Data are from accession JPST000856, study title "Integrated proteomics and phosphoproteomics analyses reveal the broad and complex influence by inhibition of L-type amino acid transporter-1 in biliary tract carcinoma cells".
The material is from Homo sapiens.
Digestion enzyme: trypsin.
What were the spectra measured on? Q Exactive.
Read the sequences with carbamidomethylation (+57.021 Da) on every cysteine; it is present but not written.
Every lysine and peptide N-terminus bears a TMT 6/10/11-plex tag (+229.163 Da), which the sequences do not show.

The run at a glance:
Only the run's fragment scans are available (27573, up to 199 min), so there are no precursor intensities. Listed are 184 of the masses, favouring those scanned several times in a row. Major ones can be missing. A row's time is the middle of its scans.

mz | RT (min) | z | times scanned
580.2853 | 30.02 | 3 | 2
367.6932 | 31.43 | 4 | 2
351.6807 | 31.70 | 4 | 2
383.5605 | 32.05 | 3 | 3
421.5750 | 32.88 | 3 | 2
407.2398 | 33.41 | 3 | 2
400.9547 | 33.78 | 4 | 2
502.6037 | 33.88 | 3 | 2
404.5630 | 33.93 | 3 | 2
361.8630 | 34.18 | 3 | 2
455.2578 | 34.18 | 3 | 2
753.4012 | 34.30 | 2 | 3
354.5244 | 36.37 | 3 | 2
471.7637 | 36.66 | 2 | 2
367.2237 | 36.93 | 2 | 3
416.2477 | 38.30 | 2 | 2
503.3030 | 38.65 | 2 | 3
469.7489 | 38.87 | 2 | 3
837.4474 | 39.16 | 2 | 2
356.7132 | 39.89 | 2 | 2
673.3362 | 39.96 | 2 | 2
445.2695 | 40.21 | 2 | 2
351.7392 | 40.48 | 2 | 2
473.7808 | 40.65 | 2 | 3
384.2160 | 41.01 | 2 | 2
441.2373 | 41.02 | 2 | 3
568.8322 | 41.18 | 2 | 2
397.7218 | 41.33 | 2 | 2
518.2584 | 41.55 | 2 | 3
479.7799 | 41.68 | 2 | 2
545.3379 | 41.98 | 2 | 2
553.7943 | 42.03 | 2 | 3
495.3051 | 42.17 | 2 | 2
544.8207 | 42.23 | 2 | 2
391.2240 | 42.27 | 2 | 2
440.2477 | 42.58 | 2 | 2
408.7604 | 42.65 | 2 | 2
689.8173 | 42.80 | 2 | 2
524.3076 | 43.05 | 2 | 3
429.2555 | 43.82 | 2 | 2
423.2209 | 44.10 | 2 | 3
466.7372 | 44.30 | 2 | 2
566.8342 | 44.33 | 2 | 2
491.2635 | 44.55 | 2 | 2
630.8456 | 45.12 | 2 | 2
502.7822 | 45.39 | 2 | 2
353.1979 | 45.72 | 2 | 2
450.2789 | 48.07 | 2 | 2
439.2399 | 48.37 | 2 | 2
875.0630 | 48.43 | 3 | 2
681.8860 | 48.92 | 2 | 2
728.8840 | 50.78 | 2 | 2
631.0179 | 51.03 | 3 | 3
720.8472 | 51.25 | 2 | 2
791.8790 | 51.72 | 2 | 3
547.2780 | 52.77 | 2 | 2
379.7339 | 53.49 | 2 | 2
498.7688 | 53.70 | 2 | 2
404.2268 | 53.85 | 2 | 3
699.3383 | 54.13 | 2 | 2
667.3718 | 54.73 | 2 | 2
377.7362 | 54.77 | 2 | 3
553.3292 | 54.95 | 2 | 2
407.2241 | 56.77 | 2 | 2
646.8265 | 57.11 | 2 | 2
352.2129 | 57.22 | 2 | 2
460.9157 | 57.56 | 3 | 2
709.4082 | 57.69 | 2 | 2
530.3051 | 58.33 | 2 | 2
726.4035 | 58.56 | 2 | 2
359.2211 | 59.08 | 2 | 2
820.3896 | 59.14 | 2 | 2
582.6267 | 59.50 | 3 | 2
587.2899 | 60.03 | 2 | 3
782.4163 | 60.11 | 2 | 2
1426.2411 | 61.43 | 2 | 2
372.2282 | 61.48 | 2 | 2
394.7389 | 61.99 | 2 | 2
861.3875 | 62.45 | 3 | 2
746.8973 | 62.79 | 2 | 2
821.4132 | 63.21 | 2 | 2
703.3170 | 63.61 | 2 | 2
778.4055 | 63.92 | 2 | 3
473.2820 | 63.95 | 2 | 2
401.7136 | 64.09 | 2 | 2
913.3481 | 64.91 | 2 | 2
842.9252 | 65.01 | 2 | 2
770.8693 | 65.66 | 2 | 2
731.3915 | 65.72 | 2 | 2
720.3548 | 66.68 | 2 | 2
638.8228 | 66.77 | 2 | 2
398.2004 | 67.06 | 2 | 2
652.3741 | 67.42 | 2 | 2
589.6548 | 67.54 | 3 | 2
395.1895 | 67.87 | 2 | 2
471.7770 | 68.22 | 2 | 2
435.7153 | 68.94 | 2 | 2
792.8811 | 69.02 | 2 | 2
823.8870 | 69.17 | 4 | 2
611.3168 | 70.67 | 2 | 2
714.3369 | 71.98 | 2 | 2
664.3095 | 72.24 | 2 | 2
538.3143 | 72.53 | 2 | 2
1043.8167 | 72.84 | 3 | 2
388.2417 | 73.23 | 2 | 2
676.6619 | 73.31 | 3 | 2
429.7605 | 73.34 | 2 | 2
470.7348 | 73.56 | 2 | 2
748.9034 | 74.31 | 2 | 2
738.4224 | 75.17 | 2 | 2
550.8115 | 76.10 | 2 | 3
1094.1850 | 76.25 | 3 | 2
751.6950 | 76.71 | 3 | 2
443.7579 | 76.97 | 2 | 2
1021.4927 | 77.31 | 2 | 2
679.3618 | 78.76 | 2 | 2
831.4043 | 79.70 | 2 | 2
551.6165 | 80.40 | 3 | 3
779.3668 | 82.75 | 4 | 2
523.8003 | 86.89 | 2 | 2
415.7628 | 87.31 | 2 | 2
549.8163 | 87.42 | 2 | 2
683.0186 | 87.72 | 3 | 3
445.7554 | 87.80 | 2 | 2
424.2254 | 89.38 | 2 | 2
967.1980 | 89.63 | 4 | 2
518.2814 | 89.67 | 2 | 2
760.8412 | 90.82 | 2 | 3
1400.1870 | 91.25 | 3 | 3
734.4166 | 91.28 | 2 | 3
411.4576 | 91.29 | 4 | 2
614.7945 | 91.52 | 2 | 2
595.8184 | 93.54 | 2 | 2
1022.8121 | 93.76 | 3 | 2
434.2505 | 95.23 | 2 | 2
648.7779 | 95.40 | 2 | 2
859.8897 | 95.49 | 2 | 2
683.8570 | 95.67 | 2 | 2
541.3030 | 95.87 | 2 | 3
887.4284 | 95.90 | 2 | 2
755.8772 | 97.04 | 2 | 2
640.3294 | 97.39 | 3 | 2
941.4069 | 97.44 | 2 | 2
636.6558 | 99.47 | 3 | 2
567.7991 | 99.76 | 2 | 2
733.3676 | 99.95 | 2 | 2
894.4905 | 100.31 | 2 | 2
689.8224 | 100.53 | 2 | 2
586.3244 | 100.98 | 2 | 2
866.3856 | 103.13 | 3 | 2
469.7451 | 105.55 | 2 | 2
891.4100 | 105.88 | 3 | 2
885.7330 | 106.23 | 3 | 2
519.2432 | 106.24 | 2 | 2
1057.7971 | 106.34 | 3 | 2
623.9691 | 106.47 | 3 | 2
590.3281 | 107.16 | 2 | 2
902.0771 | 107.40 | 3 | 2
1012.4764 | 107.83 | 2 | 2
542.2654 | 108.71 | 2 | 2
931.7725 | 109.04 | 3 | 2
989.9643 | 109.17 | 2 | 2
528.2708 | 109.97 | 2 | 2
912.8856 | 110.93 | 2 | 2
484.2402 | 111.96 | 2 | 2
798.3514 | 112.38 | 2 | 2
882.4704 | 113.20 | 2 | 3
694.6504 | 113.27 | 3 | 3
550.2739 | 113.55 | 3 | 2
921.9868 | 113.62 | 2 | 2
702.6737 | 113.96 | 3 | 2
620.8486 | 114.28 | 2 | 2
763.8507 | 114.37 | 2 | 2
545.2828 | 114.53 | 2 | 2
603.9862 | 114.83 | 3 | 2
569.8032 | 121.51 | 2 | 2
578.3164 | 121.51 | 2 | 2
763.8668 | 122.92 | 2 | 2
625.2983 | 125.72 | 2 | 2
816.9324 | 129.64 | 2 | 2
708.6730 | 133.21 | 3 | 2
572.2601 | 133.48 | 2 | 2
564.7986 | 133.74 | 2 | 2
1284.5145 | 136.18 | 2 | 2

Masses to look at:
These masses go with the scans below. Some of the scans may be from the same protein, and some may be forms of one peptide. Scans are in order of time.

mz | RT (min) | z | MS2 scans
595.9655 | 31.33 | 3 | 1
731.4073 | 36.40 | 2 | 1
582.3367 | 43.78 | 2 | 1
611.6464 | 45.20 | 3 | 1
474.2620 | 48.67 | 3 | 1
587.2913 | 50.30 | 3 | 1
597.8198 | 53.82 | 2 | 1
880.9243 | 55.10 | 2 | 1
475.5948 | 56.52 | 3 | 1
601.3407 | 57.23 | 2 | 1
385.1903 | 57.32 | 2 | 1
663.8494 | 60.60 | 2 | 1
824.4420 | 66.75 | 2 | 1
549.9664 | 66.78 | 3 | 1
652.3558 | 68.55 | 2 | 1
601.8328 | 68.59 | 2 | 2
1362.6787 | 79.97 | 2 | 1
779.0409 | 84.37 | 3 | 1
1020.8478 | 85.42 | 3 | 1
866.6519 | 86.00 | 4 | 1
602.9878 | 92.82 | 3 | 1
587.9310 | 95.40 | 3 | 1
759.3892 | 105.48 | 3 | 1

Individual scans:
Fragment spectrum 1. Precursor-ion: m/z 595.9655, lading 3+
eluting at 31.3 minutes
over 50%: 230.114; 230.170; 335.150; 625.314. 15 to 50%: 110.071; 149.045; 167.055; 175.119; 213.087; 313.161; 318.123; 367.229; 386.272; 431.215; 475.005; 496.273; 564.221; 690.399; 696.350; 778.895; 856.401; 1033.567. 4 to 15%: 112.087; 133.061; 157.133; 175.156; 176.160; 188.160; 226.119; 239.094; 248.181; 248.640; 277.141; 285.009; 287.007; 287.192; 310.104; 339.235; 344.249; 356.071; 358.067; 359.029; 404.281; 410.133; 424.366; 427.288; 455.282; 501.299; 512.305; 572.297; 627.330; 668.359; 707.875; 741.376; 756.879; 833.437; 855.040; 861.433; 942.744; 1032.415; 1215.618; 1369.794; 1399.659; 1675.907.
Match: HEEAPGHRPTTNPN (high, 99%)
Source protein: Cysteine and glycine-rich protein 1 (CSRP1, P21291)
Annotation:
110.071,immonium H
112.087,immonium R-17
133.061,y1
213.087,y2-17
226.119,int APG
230.114,y2
230.170,intact tag
248.640,b2(2+)
313.161,b3(2+)
339.235,a1
367.229,b1
496.273,b2
572.297,b8(2+)
625.314,b3
668.359,a4
696.350,b4
778.895,b12(2+)

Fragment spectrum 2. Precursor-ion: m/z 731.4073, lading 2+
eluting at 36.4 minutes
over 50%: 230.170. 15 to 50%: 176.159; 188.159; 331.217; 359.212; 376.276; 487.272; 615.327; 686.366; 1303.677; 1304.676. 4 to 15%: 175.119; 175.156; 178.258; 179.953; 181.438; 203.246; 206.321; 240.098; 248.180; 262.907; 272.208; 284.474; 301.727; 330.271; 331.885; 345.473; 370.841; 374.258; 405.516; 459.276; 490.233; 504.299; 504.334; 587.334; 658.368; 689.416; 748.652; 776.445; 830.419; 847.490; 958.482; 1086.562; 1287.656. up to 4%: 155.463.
Match: EQQASGQQK (high, 99%)
Source protein: DNA-binding protein SMUBP-2 (IGHMBP2, P38935)
Annotation:
230.170,intact tag
331.217,a1
359.212,b1
376.276,y1
459.276,a2
487.272,b2
504.334,y2
587.334,a3
615.327,b3
658.368,a4
686.366,b4
689.416,y4
776.445,y5
830.419,b6
847.490,y6
958.482,b7

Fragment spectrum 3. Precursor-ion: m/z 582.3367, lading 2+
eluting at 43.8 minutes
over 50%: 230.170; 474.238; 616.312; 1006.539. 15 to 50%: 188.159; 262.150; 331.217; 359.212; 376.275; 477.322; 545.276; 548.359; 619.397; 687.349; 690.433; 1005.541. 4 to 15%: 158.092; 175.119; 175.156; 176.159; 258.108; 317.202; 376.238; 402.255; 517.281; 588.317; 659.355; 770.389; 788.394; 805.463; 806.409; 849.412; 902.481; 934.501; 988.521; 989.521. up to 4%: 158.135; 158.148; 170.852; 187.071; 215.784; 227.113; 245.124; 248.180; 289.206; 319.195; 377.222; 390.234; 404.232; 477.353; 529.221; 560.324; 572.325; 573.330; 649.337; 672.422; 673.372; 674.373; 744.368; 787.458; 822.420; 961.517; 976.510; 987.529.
Match: EDAAATK (high, 99%)
Source protein: Kinectin (KTN1, Q86UP2)
Annotation:
187.071,int DA
230.170,intact tag
258.108,int DAA
331.217,a1
359.212,b1
376.275,y1
474.238,b2
477.322,y2
517.281,a3
545.276,b3
548.359,y3
573.330,precursor-18(2+)
588.317,a4
616.312,b4
619.397,y4
659.355,a5
672.422,y5-18
687.349,b5
690.433,y5
770.389,b6-18
788.394,b6
805.463,y6

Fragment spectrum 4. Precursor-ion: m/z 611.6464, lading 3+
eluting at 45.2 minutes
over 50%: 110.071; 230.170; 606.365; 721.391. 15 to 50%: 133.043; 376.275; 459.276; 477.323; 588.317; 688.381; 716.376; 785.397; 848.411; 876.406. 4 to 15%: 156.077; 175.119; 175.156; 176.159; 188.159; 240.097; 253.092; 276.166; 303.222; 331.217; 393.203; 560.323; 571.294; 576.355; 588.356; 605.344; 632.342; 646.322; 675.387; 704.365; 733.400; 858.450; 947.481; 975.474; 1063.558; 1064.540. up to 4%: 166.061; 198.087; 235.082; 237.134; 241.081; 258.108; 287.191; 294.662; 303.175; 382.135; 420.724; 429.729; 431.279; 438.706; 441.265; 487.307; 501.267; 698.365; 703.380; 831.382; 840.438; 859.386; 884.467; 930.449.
Match: TQEQCVHN[Deamidated]ETK (high, 99%)
Source protein: Dynamin-like GTPase OPA1, mitochondrial (OPA1, O60313)
Annotation:
110.071,immonium H
133.043,immonium C(cam)
230.170,intact tag
237.134,int VH
240.097,int QE-18
253.092,int HN[Deamidated]
258.108,int QE
303.222,a1
331.217,b1
376.275,y1
382.135,int HN[Deamidated]E
420.724,y5-18(2+)
429.729,y5(2+)
431.279,a2
441.265,b2-18
459.276,b2
477.323,y2
560.323,a3
571.294,b3-17
588.317,b3
588.356,y3-18
606.365,y3
688.381,a4
698.365,b4-18
703.380,y4-18
704.365,y4-17
716.376,b4
721.391,y4
840.438,y5-18
848.411,a5
858.450,y5
859.386,b5-17
876.406,b5
947.481,a6
975.474,b6

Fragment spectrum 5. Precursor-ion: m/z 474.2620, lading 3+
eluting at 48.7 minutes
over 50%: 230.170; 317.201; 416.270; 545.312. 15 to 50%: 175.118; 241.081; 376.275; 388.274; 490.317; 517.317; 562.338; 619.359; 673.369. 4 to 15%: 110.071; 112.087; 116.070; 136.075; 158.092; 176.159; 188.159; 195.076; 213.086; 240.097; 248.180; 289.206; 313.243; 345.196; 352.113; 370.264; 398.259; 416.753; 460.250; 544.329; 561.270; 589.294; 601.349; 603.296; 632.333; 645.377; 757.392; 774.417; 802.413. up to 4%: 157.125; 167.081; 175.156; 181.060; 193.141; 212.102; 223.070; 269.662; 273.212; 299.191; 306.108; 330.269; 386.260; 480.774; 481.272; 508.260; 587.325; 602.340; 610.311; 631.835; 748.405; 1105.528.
Match: SVEQEENK (high, 99%)
Source protein: Kinectin (KTN1, Q86UP2)
Annotation:
230.170,intact tag
289.206,a1
317.201,b1
376.275,y1
388.274,a2
398.259,b2-18
416.270,b2
490.317,y2
517.317,a3
545.312,b3
601.349,y3-18
619.359,y3
645.377,a4
673.369,b4
748.405,y4
774.417,a5
802.413,b5

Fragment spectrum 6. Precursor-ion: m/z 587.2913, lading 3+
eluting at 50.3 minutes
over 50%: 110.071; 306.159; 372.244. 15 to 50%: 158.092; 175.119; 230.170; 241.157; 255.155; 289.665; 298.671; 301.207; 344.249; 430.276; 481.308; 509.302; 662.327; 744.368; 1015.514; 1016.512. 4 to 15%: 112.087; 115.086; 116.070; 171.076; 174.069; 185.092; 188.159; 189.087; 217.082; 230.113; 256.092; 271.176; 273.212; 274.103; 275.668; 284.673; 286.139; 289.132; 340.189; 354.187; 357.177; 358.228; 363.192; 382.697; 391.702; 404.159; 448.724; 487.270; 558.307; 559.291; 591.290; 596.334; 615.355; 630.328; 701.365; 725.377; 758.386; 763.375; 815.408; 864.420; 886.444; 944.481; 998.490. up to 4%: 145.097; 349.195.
Match: AAHSEGNTTAGLDMR (high, 99%)
Source protein: T-complex protein 1 subunit beta (CCT2, P78371)
Annotation:
110.071,immonium H
112.087,immonium R-17
158.092,y1-17
175.119,y1
189.087,int SE-28
217.082,int SE
230.113,int TAG
230.170,intact tag
255.155,b3(2+)
256.092,int SEG-18
273.212,a1
274.103,int SEG
286.139,int GLD
289.132,y2-17
289.665,b4-18(2+)
298.671,b4(2+)
301.207,b1
306.159,y2
344.249,a2
354.187,b5-18(2+)
357.177,int AGLD
363.192,b5(2+)
372.244,b2
382.697,b6-18(2+)
391.702,b6(2+)
404.159,y3-17
448.724,b7(2+)
481.308,a3
509.302,b3
591.290,y5
596.334,b4
662.327,y6
725.377,b5
763.375,y7
864.420,y8

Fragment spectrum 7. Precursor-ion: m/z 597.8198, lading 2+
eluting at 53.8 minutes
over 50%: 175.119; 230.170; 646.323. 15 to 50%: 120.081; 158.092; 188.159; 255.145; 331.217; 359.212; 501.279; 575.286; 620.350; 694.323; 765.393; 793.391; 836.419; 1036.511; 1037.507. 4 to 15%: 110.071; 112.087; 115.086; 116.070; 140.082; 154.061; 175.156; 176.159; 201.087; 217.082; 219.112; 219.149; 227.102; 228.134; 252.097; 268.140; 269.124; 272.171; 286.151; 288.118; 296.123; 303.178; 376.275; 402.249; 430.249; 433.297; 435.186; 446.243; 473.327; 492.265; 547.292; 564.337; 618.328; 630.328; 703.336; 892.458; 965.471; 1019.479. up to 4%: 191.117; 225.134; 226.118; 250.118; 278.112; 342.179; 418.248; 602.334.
Match: ESEAFVQR (high, 99%)
Source protein: Mitochondrial import inner membrane translocase subunit Tim29 (TIMM29, Q9BSF4)
Annotation:
112.087,immonium R-17
120.081,immonium F
158.092,y1-17
175.119,y1
191.117,int AF-28
201.087,int EA
217.082,int SE
219.112,int AF
228.134,int VQ
230.170,intact tag
286.151,y2-17
288.118,int SEA
303.178,y2
331.217,a1
359.212,b1
402.249,y3
418.248,a2
435.186,int SEAF
446.243,b2
547.292,a3
575.286,b3
618.328,a4
620.350,y5
646.323,b4
765.393,a5
793.391,b5
836.419,y7
892.458,b6

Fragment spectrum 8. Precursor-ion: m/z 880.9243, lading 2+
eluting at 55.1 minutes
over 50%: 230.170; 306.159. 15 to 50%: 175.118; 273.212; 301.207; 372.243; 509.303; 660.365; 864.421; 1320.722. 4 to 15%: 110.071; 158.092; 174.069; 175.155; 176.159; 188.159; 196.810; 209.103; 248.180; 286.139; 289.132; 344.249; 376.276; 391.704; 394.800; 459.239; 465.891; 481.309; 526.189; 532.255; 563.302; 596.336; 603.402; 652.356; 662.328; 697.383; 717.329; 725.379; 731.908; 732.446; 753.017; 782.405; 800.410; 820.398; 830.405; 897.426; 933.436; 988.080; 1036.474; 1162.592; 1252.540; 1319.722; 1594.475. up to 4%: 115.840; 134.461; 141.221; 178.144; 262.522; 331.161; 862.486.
Compared with scan 6, this peptide measures about 0.98 Da heavier. Shared peaks include scan 6's b2, b3, b4, b5, y1, y2, y6 and y8.
Match: AAHSEGN[Deamidated]TTAGLDMR (high, 99%)
Source protein: T-complex protein 1 subunit beta (CCT2, P78371)
Annotation:
110.071,immonium H
158.092,y1-17
175.118,y1
209.103,int AH
230.170,intact tag
273.212,a1
286.139,int GLD
289.132,y2-17
301.207,b1
306.159,y2
331.161,int TTAG
344.249,a2
372.243,b2
481.309,a3
509.303,b3
596.336,b4
662.328,y6
697.383,a5
725.379,b5
782.405,b6
864.421,y8
897.426,b7
1036.474,y10
1252.540,y12

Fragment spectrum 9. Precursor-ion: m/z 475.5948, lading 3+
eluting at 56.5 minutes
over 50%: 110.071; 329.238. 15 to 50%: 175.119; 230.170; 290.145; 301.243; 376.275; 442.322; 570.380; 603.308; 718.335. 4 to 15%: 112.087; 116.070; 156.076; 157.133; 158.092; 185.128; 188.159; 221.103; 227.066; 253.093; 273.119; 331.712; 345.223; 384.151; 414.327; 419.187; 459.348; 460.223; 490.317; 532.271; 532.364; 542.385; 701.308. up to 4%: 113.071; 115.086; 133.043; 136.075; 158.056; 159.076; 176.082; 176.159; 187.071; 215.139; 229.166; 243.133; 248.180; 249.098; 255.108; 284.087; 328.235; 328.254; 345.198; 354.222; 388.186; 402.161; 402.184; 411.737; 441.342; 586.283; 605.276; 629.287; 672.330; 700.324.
Match: VIQHN[Deamidated]ALEDR (high, 99%)
Source protein: Dynamin-like GTPase OPA1, mitochondrial (OPA1, O60313)
Annotation:
110.071,immonium H
112.087,immonium R-17
157.133,int AL-28
158.092,y1-17
159.076,int N[Deamidated]A-28
175.119,y1
185.128,int AL
187.071,int N[Deamidated]A
215.139,int LE-28
230.170,intact tag
243.133,int LE
253.093,int HN[Deamidated]
273.119,y2-17
290.145,y2
301.243,a1
329.238,b1
354.222,b4(2+)
402.161,y3-17
411.737,b5(2+)
414.327,a2
419.187,y3
442.322,b2
532.271,y4
542.385,a3
570.380,b3
586.283,y5-17
603.308,y5
700.324,y6-18
701.308,y6-17
718.335,y6

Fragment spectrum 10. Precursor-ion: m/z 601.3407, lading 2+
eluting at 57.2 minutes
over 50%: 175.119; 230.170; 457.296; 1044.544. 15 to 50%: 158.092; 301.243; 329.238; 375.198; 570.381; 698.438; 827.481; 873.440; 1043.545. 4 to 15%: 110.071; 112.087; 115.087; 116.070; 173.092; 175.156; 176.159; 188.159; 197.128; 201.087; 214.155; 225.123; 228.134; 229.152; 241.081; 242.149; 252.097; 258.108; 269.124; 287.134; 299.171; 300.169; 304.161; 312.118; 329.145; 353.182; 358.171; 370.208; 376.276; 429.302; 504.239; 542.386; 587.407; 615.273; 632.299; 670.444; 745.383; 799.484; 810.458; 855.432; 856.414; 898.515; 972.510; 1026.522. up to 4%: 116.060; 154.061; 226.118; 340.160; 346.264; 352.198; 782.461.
Match: VQLQEAER (high, 99%)
Source protein: Kinectin (KTN1, Q86UP2)
Annotation:
112.087,immonium R-17
158.092,y1-17
173.092,int EA-28
175.119,y1
201.087,int EA
214.155,int QL-28
230.170,intact tag
242.149,int QL
258.108,int QE
287.134,y2-17
301.243,a1
304.161,y2
329.145,int QEA
329.238,b1
358.171,y3-17
370.208,int QLQ
375.198,y3
429.302,a2
457.296,b2
504.239,y4
542.386,a3
570.381,b3
615.273,y5-17
632.299,y5
670.444,a4
698.438,b4
745.383,y6
799.484,a5
810.458,b5-17
827.481,b5
855.432,y7-18
856.414,y7-17
873.440,y7
898.515,b6

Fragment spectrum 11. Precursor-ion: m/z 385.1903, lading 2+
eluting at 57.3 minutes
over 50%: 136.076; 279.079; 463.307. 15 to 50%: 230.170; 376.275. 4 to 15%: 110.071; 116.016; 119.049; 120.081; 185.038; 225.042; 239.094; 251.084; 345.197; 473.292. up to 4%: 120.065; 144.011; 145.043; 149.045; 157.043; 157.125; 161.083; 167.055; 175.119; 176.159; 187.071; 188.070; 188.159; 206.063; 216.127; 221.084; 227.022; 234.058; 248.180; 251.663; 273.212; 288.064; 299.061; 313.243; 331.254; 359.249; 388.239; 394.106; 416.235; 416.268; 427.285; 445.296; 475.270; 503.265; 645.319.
Match: no confident match

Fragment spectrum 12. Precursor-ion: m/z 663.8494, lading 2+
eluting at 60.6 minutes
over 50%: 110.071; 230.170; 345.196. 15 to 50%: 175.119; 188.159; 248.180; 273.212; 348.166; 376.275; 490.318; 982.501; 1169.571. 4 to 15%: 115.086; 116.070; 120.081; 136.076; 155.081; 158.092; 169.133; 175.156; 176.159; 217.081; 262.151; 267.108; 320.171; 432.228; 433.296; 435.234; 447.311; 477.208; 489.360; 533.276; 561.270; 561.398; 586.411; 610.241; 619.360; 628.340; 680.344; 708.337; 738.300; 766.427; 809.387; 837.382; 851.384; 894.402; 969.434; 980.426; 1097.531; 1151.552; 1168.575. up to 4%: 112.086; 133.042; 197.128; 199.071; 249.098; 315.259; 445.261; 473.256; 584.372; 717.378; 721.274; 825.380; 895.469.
Match: N[Deamidated]SEFEGGK (high, 99%)
Source protein: Nuclear pore complex protein Nup88 (NUP88, Q99567)
Annotation:
120.081,immonium F
230.170,intact tag
345.196,b1
376.275,y1
432.228,b2
433.296,y2
490.318,y3
533.276,a3
561.270,b3
619.360,y4
680.344,a4
708.337,b4
766.427,y5
809.387,a5
837.382,b5
894.402,b6
895.469,y6
982.501,y7

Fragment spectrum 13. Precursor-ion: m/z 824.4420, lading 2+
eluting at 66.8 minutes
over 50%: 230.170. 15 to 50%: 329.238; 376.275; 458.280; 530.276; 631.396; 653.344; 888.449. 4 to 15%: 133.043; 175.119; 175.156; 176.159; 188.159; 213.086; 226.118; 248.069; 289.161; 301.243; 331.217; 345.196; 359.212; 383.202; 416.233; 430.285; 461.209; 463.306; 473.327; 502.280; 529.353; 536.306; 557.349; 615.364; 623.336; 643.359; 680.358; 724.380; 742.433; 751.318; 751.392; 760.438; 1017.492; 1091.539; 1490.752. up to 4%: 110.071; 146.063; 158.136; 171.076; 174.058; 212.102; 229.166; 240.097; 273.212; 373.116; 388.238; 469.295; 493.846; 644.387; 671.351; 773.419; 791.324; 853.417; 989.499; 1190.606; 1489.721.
Match: VEVSEDEPASK (high, 99%)
Source protein: Surfeit locus protein 6 (SURF6, O75683)
Annotation:
230.170,intact tag
301.243,a1
329.238,b1
376.275,y1
430.285,a2
458.280,b2
463.306,y2
529.353,a3
557.349,b3
631.396,y4
742.433,y5-18
760.438,y5
773.419,b5
888.449,b6
989.499,a7
1017.492,b7
1091.539,y8
1190.606,y9

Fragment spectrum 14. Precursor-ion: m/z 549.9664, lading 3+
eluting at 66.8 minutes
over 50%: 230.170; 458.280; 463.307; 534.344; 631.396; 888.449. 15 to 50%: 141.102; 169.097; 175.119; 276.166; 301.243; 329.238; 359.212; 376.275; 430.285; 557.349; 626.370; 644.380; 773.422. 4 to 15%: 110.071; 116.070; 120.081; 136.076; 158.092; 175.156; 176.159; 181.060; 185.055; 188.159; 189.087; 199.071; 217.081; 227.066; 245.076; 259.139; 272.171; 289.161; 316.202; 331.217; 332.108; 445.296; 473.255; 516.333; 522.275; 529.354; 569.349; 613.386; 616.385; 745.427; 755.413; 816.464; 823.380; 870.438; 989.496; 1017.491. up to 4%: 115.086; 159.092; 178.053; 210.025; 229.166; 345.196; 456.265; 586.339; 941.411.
Same neutral mass as scan 13, at another charge and at about the same time. The peaks in common include scan 13's b2, b3, b5, b6, b7, y1, y2 and y4.
Match: VEVSEDEPASK (high, 99%)
Source protein: Surfeit locus protein 6 (SURF6, O75683)
Annotation:
141.102,int PA-28
169.097,int PA
189.087,int SE-28
199.071,int SE-18
217.081,int SE
227.066,int ED-18
230.170,intact tag
245.076,int ED
301.243,a1
316.202,y4(2+)
329.238,b1
332.108,int SED
376.275,y1
430.285,a2
445.296,y2-18
458.280,b2
463.307,y2
516.333,y3-18
529.354,a3
534.344,y3
557.349,b3
613.386,y4-18
616.385,a4
626.370,b4-18
631.396,y4
644.380,b4
745.427,a5
755.413,b5-18
773.422,b5
870.438,b6-18
888.449,b6
989.496,a7
1017.491,b7

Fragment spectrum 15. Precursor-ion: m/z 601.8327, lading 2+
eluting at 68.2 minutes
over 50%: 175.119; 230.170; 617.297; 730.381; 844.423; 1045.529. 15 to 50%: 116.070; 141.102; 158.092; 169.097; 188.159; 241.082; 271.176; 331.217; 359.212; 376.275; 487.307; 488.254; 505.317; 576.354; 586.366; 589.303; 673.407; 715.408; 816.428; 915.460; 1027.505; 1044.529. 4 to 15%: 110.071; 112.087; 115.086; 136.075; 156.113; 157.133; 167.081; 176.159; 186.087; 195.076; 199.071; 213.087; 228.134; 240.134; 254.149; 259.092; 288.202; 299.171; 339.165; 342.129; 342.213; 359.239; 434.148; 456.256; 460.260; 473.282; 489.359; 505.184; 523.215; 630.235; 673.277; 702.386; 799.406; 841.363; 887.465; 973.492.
Match: EEELNAIR (high, 99%)
Source protein: Kinectin (KTN1, Q86UP2)
Annotation:
112.087,immonium R-17
158.092,y1-17
175.119,y1
186.087,int NA
228.134,int LN
230.170,intact tag
241.082,int EE-18
259.092,int EE
271.176,y2-17
288.202,y2
299.171,int LNA
331.217,a1
342.213,y3-17
359.212,b1
359.239,y3
456.256,y4-17
460.260,a2
473.282,y4
488.254,b2
586.366,y5
589.303,a3
617.297,b3
702.386,a4
715.408,y6
730.381,b4
816.428,a5
844.423,b5
887.465,a6
915.460,b6

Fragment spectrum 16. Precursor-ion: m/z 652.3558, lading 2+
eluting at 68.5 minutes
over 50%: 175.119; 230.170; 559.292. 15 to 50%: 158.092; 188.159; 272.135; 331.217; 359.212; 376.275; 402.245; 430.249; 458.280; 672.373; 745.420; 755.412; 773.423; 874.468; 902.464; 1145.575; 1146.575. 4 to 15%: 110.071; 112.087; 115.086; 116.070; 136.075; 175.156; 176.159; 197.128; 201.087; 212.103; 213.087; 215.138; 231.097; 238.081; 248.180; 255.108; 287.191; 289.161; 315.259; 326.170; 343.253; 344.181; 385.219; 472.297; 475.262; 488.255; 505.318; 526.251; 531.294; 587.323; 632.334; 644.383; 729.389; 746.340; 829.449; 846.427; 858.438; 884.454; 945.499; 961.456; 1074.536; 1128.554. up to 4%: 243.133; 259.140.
Match: EAELTEINR (high, 99%)
Source protein: 1-phosphatidylinositol 4,5-bisphosphate phosphodiesterase beta-3 (PLCB3, Q01970)
Annotation:
112.087,immonium R-17
158.092,y1-17
175.119,y1
197.128,int LT-18
201.087,int AE
213.087,int TE-18
215.138,int LT
230.170,intact tag
231.097,int TE
243.133,int EL
272.135,y2-17
289.161,y2
326.170,int ELT-18
331.217,a1
344.181,int ELT
359.212,b1
385.219,y3-17
402.245,y3
430.249,b2
559.292,b3
632.334,y5
644.383,a4
672.373,b4
745.420,y6
755.412,b5-18
773.423,b5
874.468,y7
884.454,b6-18
902.464,b6
945.499,y8

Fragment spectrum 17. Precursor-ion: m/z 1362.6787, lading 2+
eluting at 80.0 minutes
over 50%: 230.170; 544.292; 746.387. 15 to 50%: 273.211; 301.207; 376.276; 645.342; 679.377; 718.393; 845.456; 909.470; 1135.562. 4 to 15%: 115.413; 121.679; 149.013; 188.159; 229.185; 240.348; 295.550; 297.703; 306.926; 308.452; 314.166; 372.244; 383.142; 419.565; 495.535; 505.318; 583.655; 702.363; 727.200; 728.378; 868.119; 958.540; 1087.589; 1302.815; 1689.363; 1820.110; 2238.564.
Match: AAGDTTVIENSDVSPETESSEK (high, 99%)
Source protein: Kinectin (KTN1, Q86UP2)
Annotation:
230.170,intact tag
273.211,a1
301.207,b1
372.244,b2
376.276,y1
505.318,y2
544.292,b4
645.342,b5
679.377,y4
718.393,a6
728.378,b6-18
746.387,b6
845.456,b7
909.470,y6
958.540,b8
1087.589,b9
1135.562,y8

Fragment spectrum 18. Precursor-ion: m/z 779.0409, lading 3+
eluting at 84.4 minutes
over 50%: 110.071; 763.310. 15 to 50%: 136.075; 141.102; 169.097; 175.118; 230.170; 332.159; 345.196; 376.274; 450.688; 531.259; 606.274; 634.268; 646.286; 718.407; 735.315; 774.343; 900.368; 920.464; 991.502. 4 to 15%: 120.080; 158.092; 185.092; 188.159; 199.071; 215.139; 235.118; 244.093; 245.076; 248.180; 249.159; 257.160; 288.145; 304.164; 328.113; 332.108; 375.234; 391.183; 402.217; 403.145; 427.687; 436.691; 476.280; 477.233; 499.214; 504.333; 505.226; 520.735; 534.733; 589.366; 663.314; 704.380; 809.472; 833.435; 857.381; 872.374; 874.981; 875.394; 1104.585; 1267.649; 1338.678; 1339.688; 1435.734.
Match: CN[Deamidated]EEHPAYLASDEITTVR (high, 98%)
Source protein: Dynamin-like GTPase OPA1, mitochondrial (OPA1, O60313)
Annotation:
110.071,immonium H
136.075,immonium Y
141.102,int PA-28
158.092,y1-17
169.097,int PA
175.118,y1
215.139,int IT
230.170,intact tag
235.118,int HP
245.076,int N[Deamidated]E
257.160,y2-17
332.108,int SDE
332.159,int PAY
375.234,y3
403.145,int ASDE
450.688,b5(2+)
476.280,y4
477.233,a2
499.214,b6(2+)
505.226,b2
534.733,b7(2+)
589.366,y5
606.274,a3
634.268,b3
718.407,y6
735.315,a4
763.310,b4
833.435,y7
872.374,a5
900.368,b5
920.464,y8
991.502,y9
1104.585,y10
1267.649,y11
1338.678,y12
1339.688,y12 isotope
1435.734,y13

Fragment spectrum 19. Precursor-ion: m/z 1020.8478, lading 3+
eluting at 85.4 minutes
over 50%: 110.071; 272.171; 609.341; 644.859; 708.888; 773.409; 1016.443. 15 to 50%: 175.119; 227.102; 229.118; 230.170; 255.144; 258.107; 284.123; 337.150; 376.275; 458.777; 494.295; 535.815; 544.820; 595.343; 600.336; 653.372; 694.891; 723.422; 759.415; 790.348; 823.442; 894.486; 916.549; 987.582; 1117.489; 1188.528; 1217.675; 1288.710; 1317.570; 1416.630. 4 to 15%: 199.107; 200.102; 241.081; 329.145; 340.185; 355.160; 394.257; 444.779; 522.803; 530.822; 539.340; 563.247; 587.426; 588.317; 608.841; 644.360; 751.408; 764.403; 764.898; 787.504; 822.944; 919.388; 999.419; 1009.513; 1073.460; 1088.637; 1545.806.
Match: KAEEATEAQEVVEATPEGACTEPR (high, 99%)
Source protein: Surfeit locus protein 6 (SURF6, O75683)
Annotation:
175.119,y1
199.107,int TP
200.102,int AQ
227.102,int PE
229.118,int EV
230.170,intact tag
255.144,y2-17
258.107,int QE
272.171,y2
284.123,int PEG
329.145,int EAQ
355.160,int PEGA
394.257,b3(2+)
458.777,b4(2+)
494.295,b5(2+)
535.815,b6-18(2+)
544.820,b6(2+)
587.426,b1
600.336,b7-18(2+)
609.341,b7(2+)
644.859,b8(2+)
708.888,b9(2+)
764.403,b10-18(2+)
764.898,b10-17(2+)
773.409,b10(2+)
787.504,b3
790.348,y7
822.944,b11(2+)
823.442,b11(2+) isotope
916.549,b4
919.388,y8
987.582,b5
999.419,y9-17
1016.443,y9
1088.637,b6
1117.489,y10
1188.528,y11
1217.675,b7
1288.710,b8
1317.570,y12
1416.630,y13
1545.806,b10

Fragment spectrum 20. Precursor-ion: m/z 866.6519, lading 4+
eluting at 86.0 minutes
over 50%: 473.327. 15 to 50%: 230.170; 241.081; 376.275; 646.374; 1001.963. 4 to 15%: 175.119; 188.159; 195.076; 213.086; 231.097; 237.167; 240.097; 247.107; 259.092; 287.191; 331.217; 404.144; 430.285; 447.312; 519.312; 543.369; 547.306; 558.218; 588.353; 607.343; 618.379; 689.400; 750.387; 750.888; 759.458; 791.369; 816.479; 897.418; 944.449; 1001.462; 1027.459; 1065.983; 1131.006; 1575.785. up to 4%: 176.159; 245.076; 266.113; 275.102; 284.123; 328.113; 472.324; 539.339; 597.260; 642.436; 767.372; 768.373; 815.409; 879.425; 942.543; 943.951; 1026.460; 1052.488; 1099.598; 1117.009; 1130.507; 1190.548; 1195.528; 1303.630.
Match: GPYVLGPADREDEEEDEEEEEQTDPK (high, 99%)
Source protein: 1-phosphatidylinositol 4,5-bisphosphate phosphodiesterase beta-3 (PLCB3, Q01970)
Annotation:
213.086,int DP
230.170,intact tag
231.097,int EE-28
237.167,y2(2+)
241.081,int EE-18
245.076,int ED
259.092,int EE
284.123,int PAD
287.191,b1
376.275,y1
473.327,y2
519.312,a3
547.306,b3
588.353,y3
618.379,a4
646.374,b4
689.400,y4
750.387,b12(2+)
750.888,b12(2+) isotope
759.458,b5
816.479,b6
879.425,b14(2+)
943.951,b15(2+)
944.449,b15(2+) isotope
1001.462,b16(2+)
1001.963,b16(2+) isotope
1027.459,y24(3+)
1065.983,b17(2+)
1099.598,b9
1130.507,b18(2+)
1131.006,b18(2+) isotope

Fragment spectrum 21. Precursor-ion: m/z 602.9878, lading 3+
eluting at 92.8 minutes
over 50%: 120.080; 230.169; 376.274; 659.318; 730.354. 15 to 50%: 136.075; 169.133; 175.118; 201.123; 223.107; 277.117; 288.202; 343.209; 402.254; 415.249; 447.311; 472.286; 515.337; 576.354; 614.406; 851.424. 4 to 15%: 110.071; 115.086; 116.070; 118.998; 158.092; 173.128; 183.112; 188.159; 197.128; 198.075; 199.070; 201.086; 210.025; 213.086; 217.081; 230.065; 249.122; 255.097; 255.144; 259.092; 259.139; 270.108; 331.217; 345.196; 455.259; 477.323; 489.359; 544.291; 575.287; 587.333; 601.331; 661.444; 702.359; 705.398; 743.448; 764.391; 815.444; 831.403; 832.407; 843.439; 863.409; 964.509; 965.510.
Match: GQEDAILSYEPVTR (high, 99%)
Source protein: Disks large homolog 3 (DLG3, Q92796)
Annotation:
136.075,immonium Y
158.092,y1-17
175.118,y1
230.169,intact tag
259.139,y2-17
415.249,b2
455.259,y4-17
472.286,y4
544.291,b3
601.331,y5
659.318,b4
702.359,a5
730.354,b5
764.391,y6
815.444,a6
843.439,b6
851.424,y7
964.509,y8
965.510,y8 isotope

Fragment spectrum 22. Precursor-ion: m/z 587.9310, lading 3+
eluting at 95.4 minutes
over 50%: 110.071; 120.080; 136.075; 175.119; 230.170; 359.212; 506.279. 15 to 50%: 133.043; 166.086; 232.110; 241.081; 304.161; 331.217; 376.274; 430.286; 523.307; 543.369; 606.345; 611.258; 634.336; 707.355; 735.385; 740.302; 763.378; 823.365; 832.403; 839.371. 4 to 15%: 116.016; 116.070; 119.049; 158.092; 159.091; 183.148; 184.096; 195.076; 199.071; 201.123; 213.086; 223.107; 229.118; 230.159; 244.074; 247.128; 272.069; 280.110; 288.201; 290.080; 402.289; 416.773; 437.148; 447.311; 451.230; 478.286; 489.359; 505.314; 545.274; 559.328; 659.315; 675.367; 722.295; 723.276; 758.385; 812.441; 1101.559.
Match: EFQECVECFER (high, 99%)
Source protein: Tetratricopeptide repeat protein 27 (TTC27, Q6P3X3)
Annotation:
120.080,immonium F
133.043,immonium C(cam)
158.092,y1-17
175.119,y1
201.123,int VE-28
229.118,int VE
230.170,intact tag
272.069,int EC-18
290.080,int EC
304.161,y2
331.217,a1
359.212,b1
437.148,int ECF
451.230,y3
478.286,a2
506.279,b2
606.345,a3
611.258,y4
634.336,b3
722.295,y5-18
723.276,y5-17
735.385,a4
740.302,y5
763.378,b4
839.371,y6

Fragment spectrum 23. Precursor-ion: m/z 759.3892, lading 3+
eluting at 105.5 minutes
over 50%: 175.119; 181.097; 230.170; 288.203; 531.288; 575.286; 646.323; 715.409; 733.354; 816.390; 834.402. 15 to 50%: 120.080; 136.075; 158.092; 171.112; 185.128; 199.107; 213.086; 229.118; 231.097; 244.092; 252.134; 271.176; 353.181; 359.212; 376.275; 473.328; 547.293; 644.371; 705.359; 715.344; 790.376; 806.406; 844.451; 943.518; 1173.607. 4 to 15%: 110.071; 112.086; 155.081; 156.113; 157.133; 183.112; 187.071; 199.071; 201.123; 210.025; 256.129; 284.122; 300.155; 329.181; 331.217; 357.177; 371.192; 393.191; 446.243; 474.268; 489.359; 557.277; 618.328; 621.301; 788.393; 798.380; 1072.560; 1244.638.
Match: ESEASTPTATEVEALGGELR (high, 99%)
Source protein: FERM domain-containing protein 5 (FRMD5, Q7Z6J6)
Annotation:
112.086,immonium R-17
157.133,int AL-28
158.092,y1-17
171.112,int LG
175.119,y1
181.097,int TP-18
185.128,int AL
187.071,int GE
199.107,int TP
201.123,int EV-28
213.086,int TE-18
229.118,int EV
230.170,intact tag
231.097,int TE
244.092,int GGE
271.176,y2-17
288.203,y2
300.155,int TPT
331.217,a1
357.177,int ASTP
359.212,b1
371.192,int TPTA
446.243,b2
474.268,y4
531.288,y5
547.293,a3
557.277,b3-18
575.286,b3
618.328,a4
644.371,y6
646.323,b4
705.359,a5
715.344,b5-18
715.409,y7
733.354,b5
806.406,a6
816.390,b6-18
834.402,b6
844.451,y8
943.518,y9
1072.560,y10
1173.607,y11
1244.638,y12

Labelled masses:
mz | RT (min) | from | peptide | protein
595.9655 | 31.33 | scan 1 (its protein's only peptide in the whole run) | HEEAPGHRPTTNPN | CSRP1 (rests on one peptide)
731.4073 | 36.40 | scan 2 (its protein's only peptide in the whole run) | EQQASGQQK | IGHMBP2 (rests on one peptide)
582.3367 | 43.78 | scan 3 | EDAAATK | KTN1
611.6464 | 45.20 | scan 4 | TQEQCVHN[Deamidated]ETK | OPA1
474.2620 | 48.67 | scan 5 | SVEQEENK | KTN1
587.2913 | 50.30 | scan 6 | AAHSEGNTTAGLDMR | CCT2
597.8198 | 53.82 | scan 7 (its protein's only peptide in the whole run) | ESEAFVQR | TIMM29 (rests on one peptide)
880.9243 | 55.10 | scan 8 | AAHSEGN[Deamidated]TTAGLDMR | CCT2
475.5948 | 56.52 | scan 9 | VIQHN[Deamidated]ALEDR | OPA1
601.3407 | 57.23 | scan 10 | VQLQEAER | KTN1
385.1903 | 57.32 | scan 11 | unknown | -
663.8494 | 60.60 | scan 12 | N[Deamidated]SEFEGGK | NUP88
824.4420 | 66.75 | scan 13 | VEVSEDEPASK | SURF6
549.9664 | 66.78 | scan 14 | VEVSEDEPASK | SURF6
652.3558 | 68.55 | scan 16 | EAELTEINR | PLCB3
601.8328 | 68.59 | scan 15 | EEELNAIR | KTN1
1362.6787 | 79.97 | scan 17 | AAGDTTVIENSDVSPETESSEK | KTN1
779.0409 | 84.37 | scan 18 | CN[Deamidated]EEHPAYLASDEITTVR | OPA1
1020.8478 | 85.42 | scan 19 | KAEEATEAQEVVEATPEGACTEPR | SURF6
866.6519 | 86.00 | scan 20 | GPYVLGPADREDEEEDEEEEEQTDPK | PLCB3
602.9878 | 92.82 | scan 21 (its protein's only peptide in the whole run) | GQEDAILSYEPVTR | DLG3 (rests on one peptide)
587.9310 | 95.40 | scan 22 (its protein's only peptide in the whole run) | EFQECVECFER | TTC27 (rests on one peptide)
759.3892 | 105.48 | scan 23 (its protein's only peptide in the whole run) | ESEASTPTATEVEALGGELR | FRMD5 (rests on one peptide)

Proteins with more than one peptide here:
- Scans 3, 5, 10, 15 and 17: 5 peptides of Kinectin (KTN1, Q86UP2). These scans cover residues 346-352, 488-495, 762-769, 1156-1163 and 1300-1321 of its 1357 residues.
- Scans 4, 9 and 18: 3 peptides of Dynamin-like GTPase OPA1, mitochondrial (OPA1, O60313). These scans cover residues 724-733, 782-792 and 801-818 of its 960 residues.
- Scans 13, 14 and 19: 2 peptides of Surfeit locus protein 6 (SURF6, O75683). These scans cover residues 170-193 and 203-213 of its 361 residues.
- Scans 16 and 20: 2 peptides of 1-phosphatidylinositol 4,5-bisphosphate phosphodiesterase beta-3 (PLCB3, Q01970). These scans cover residues 546-571 and 1118-1126 of its 1234 residues.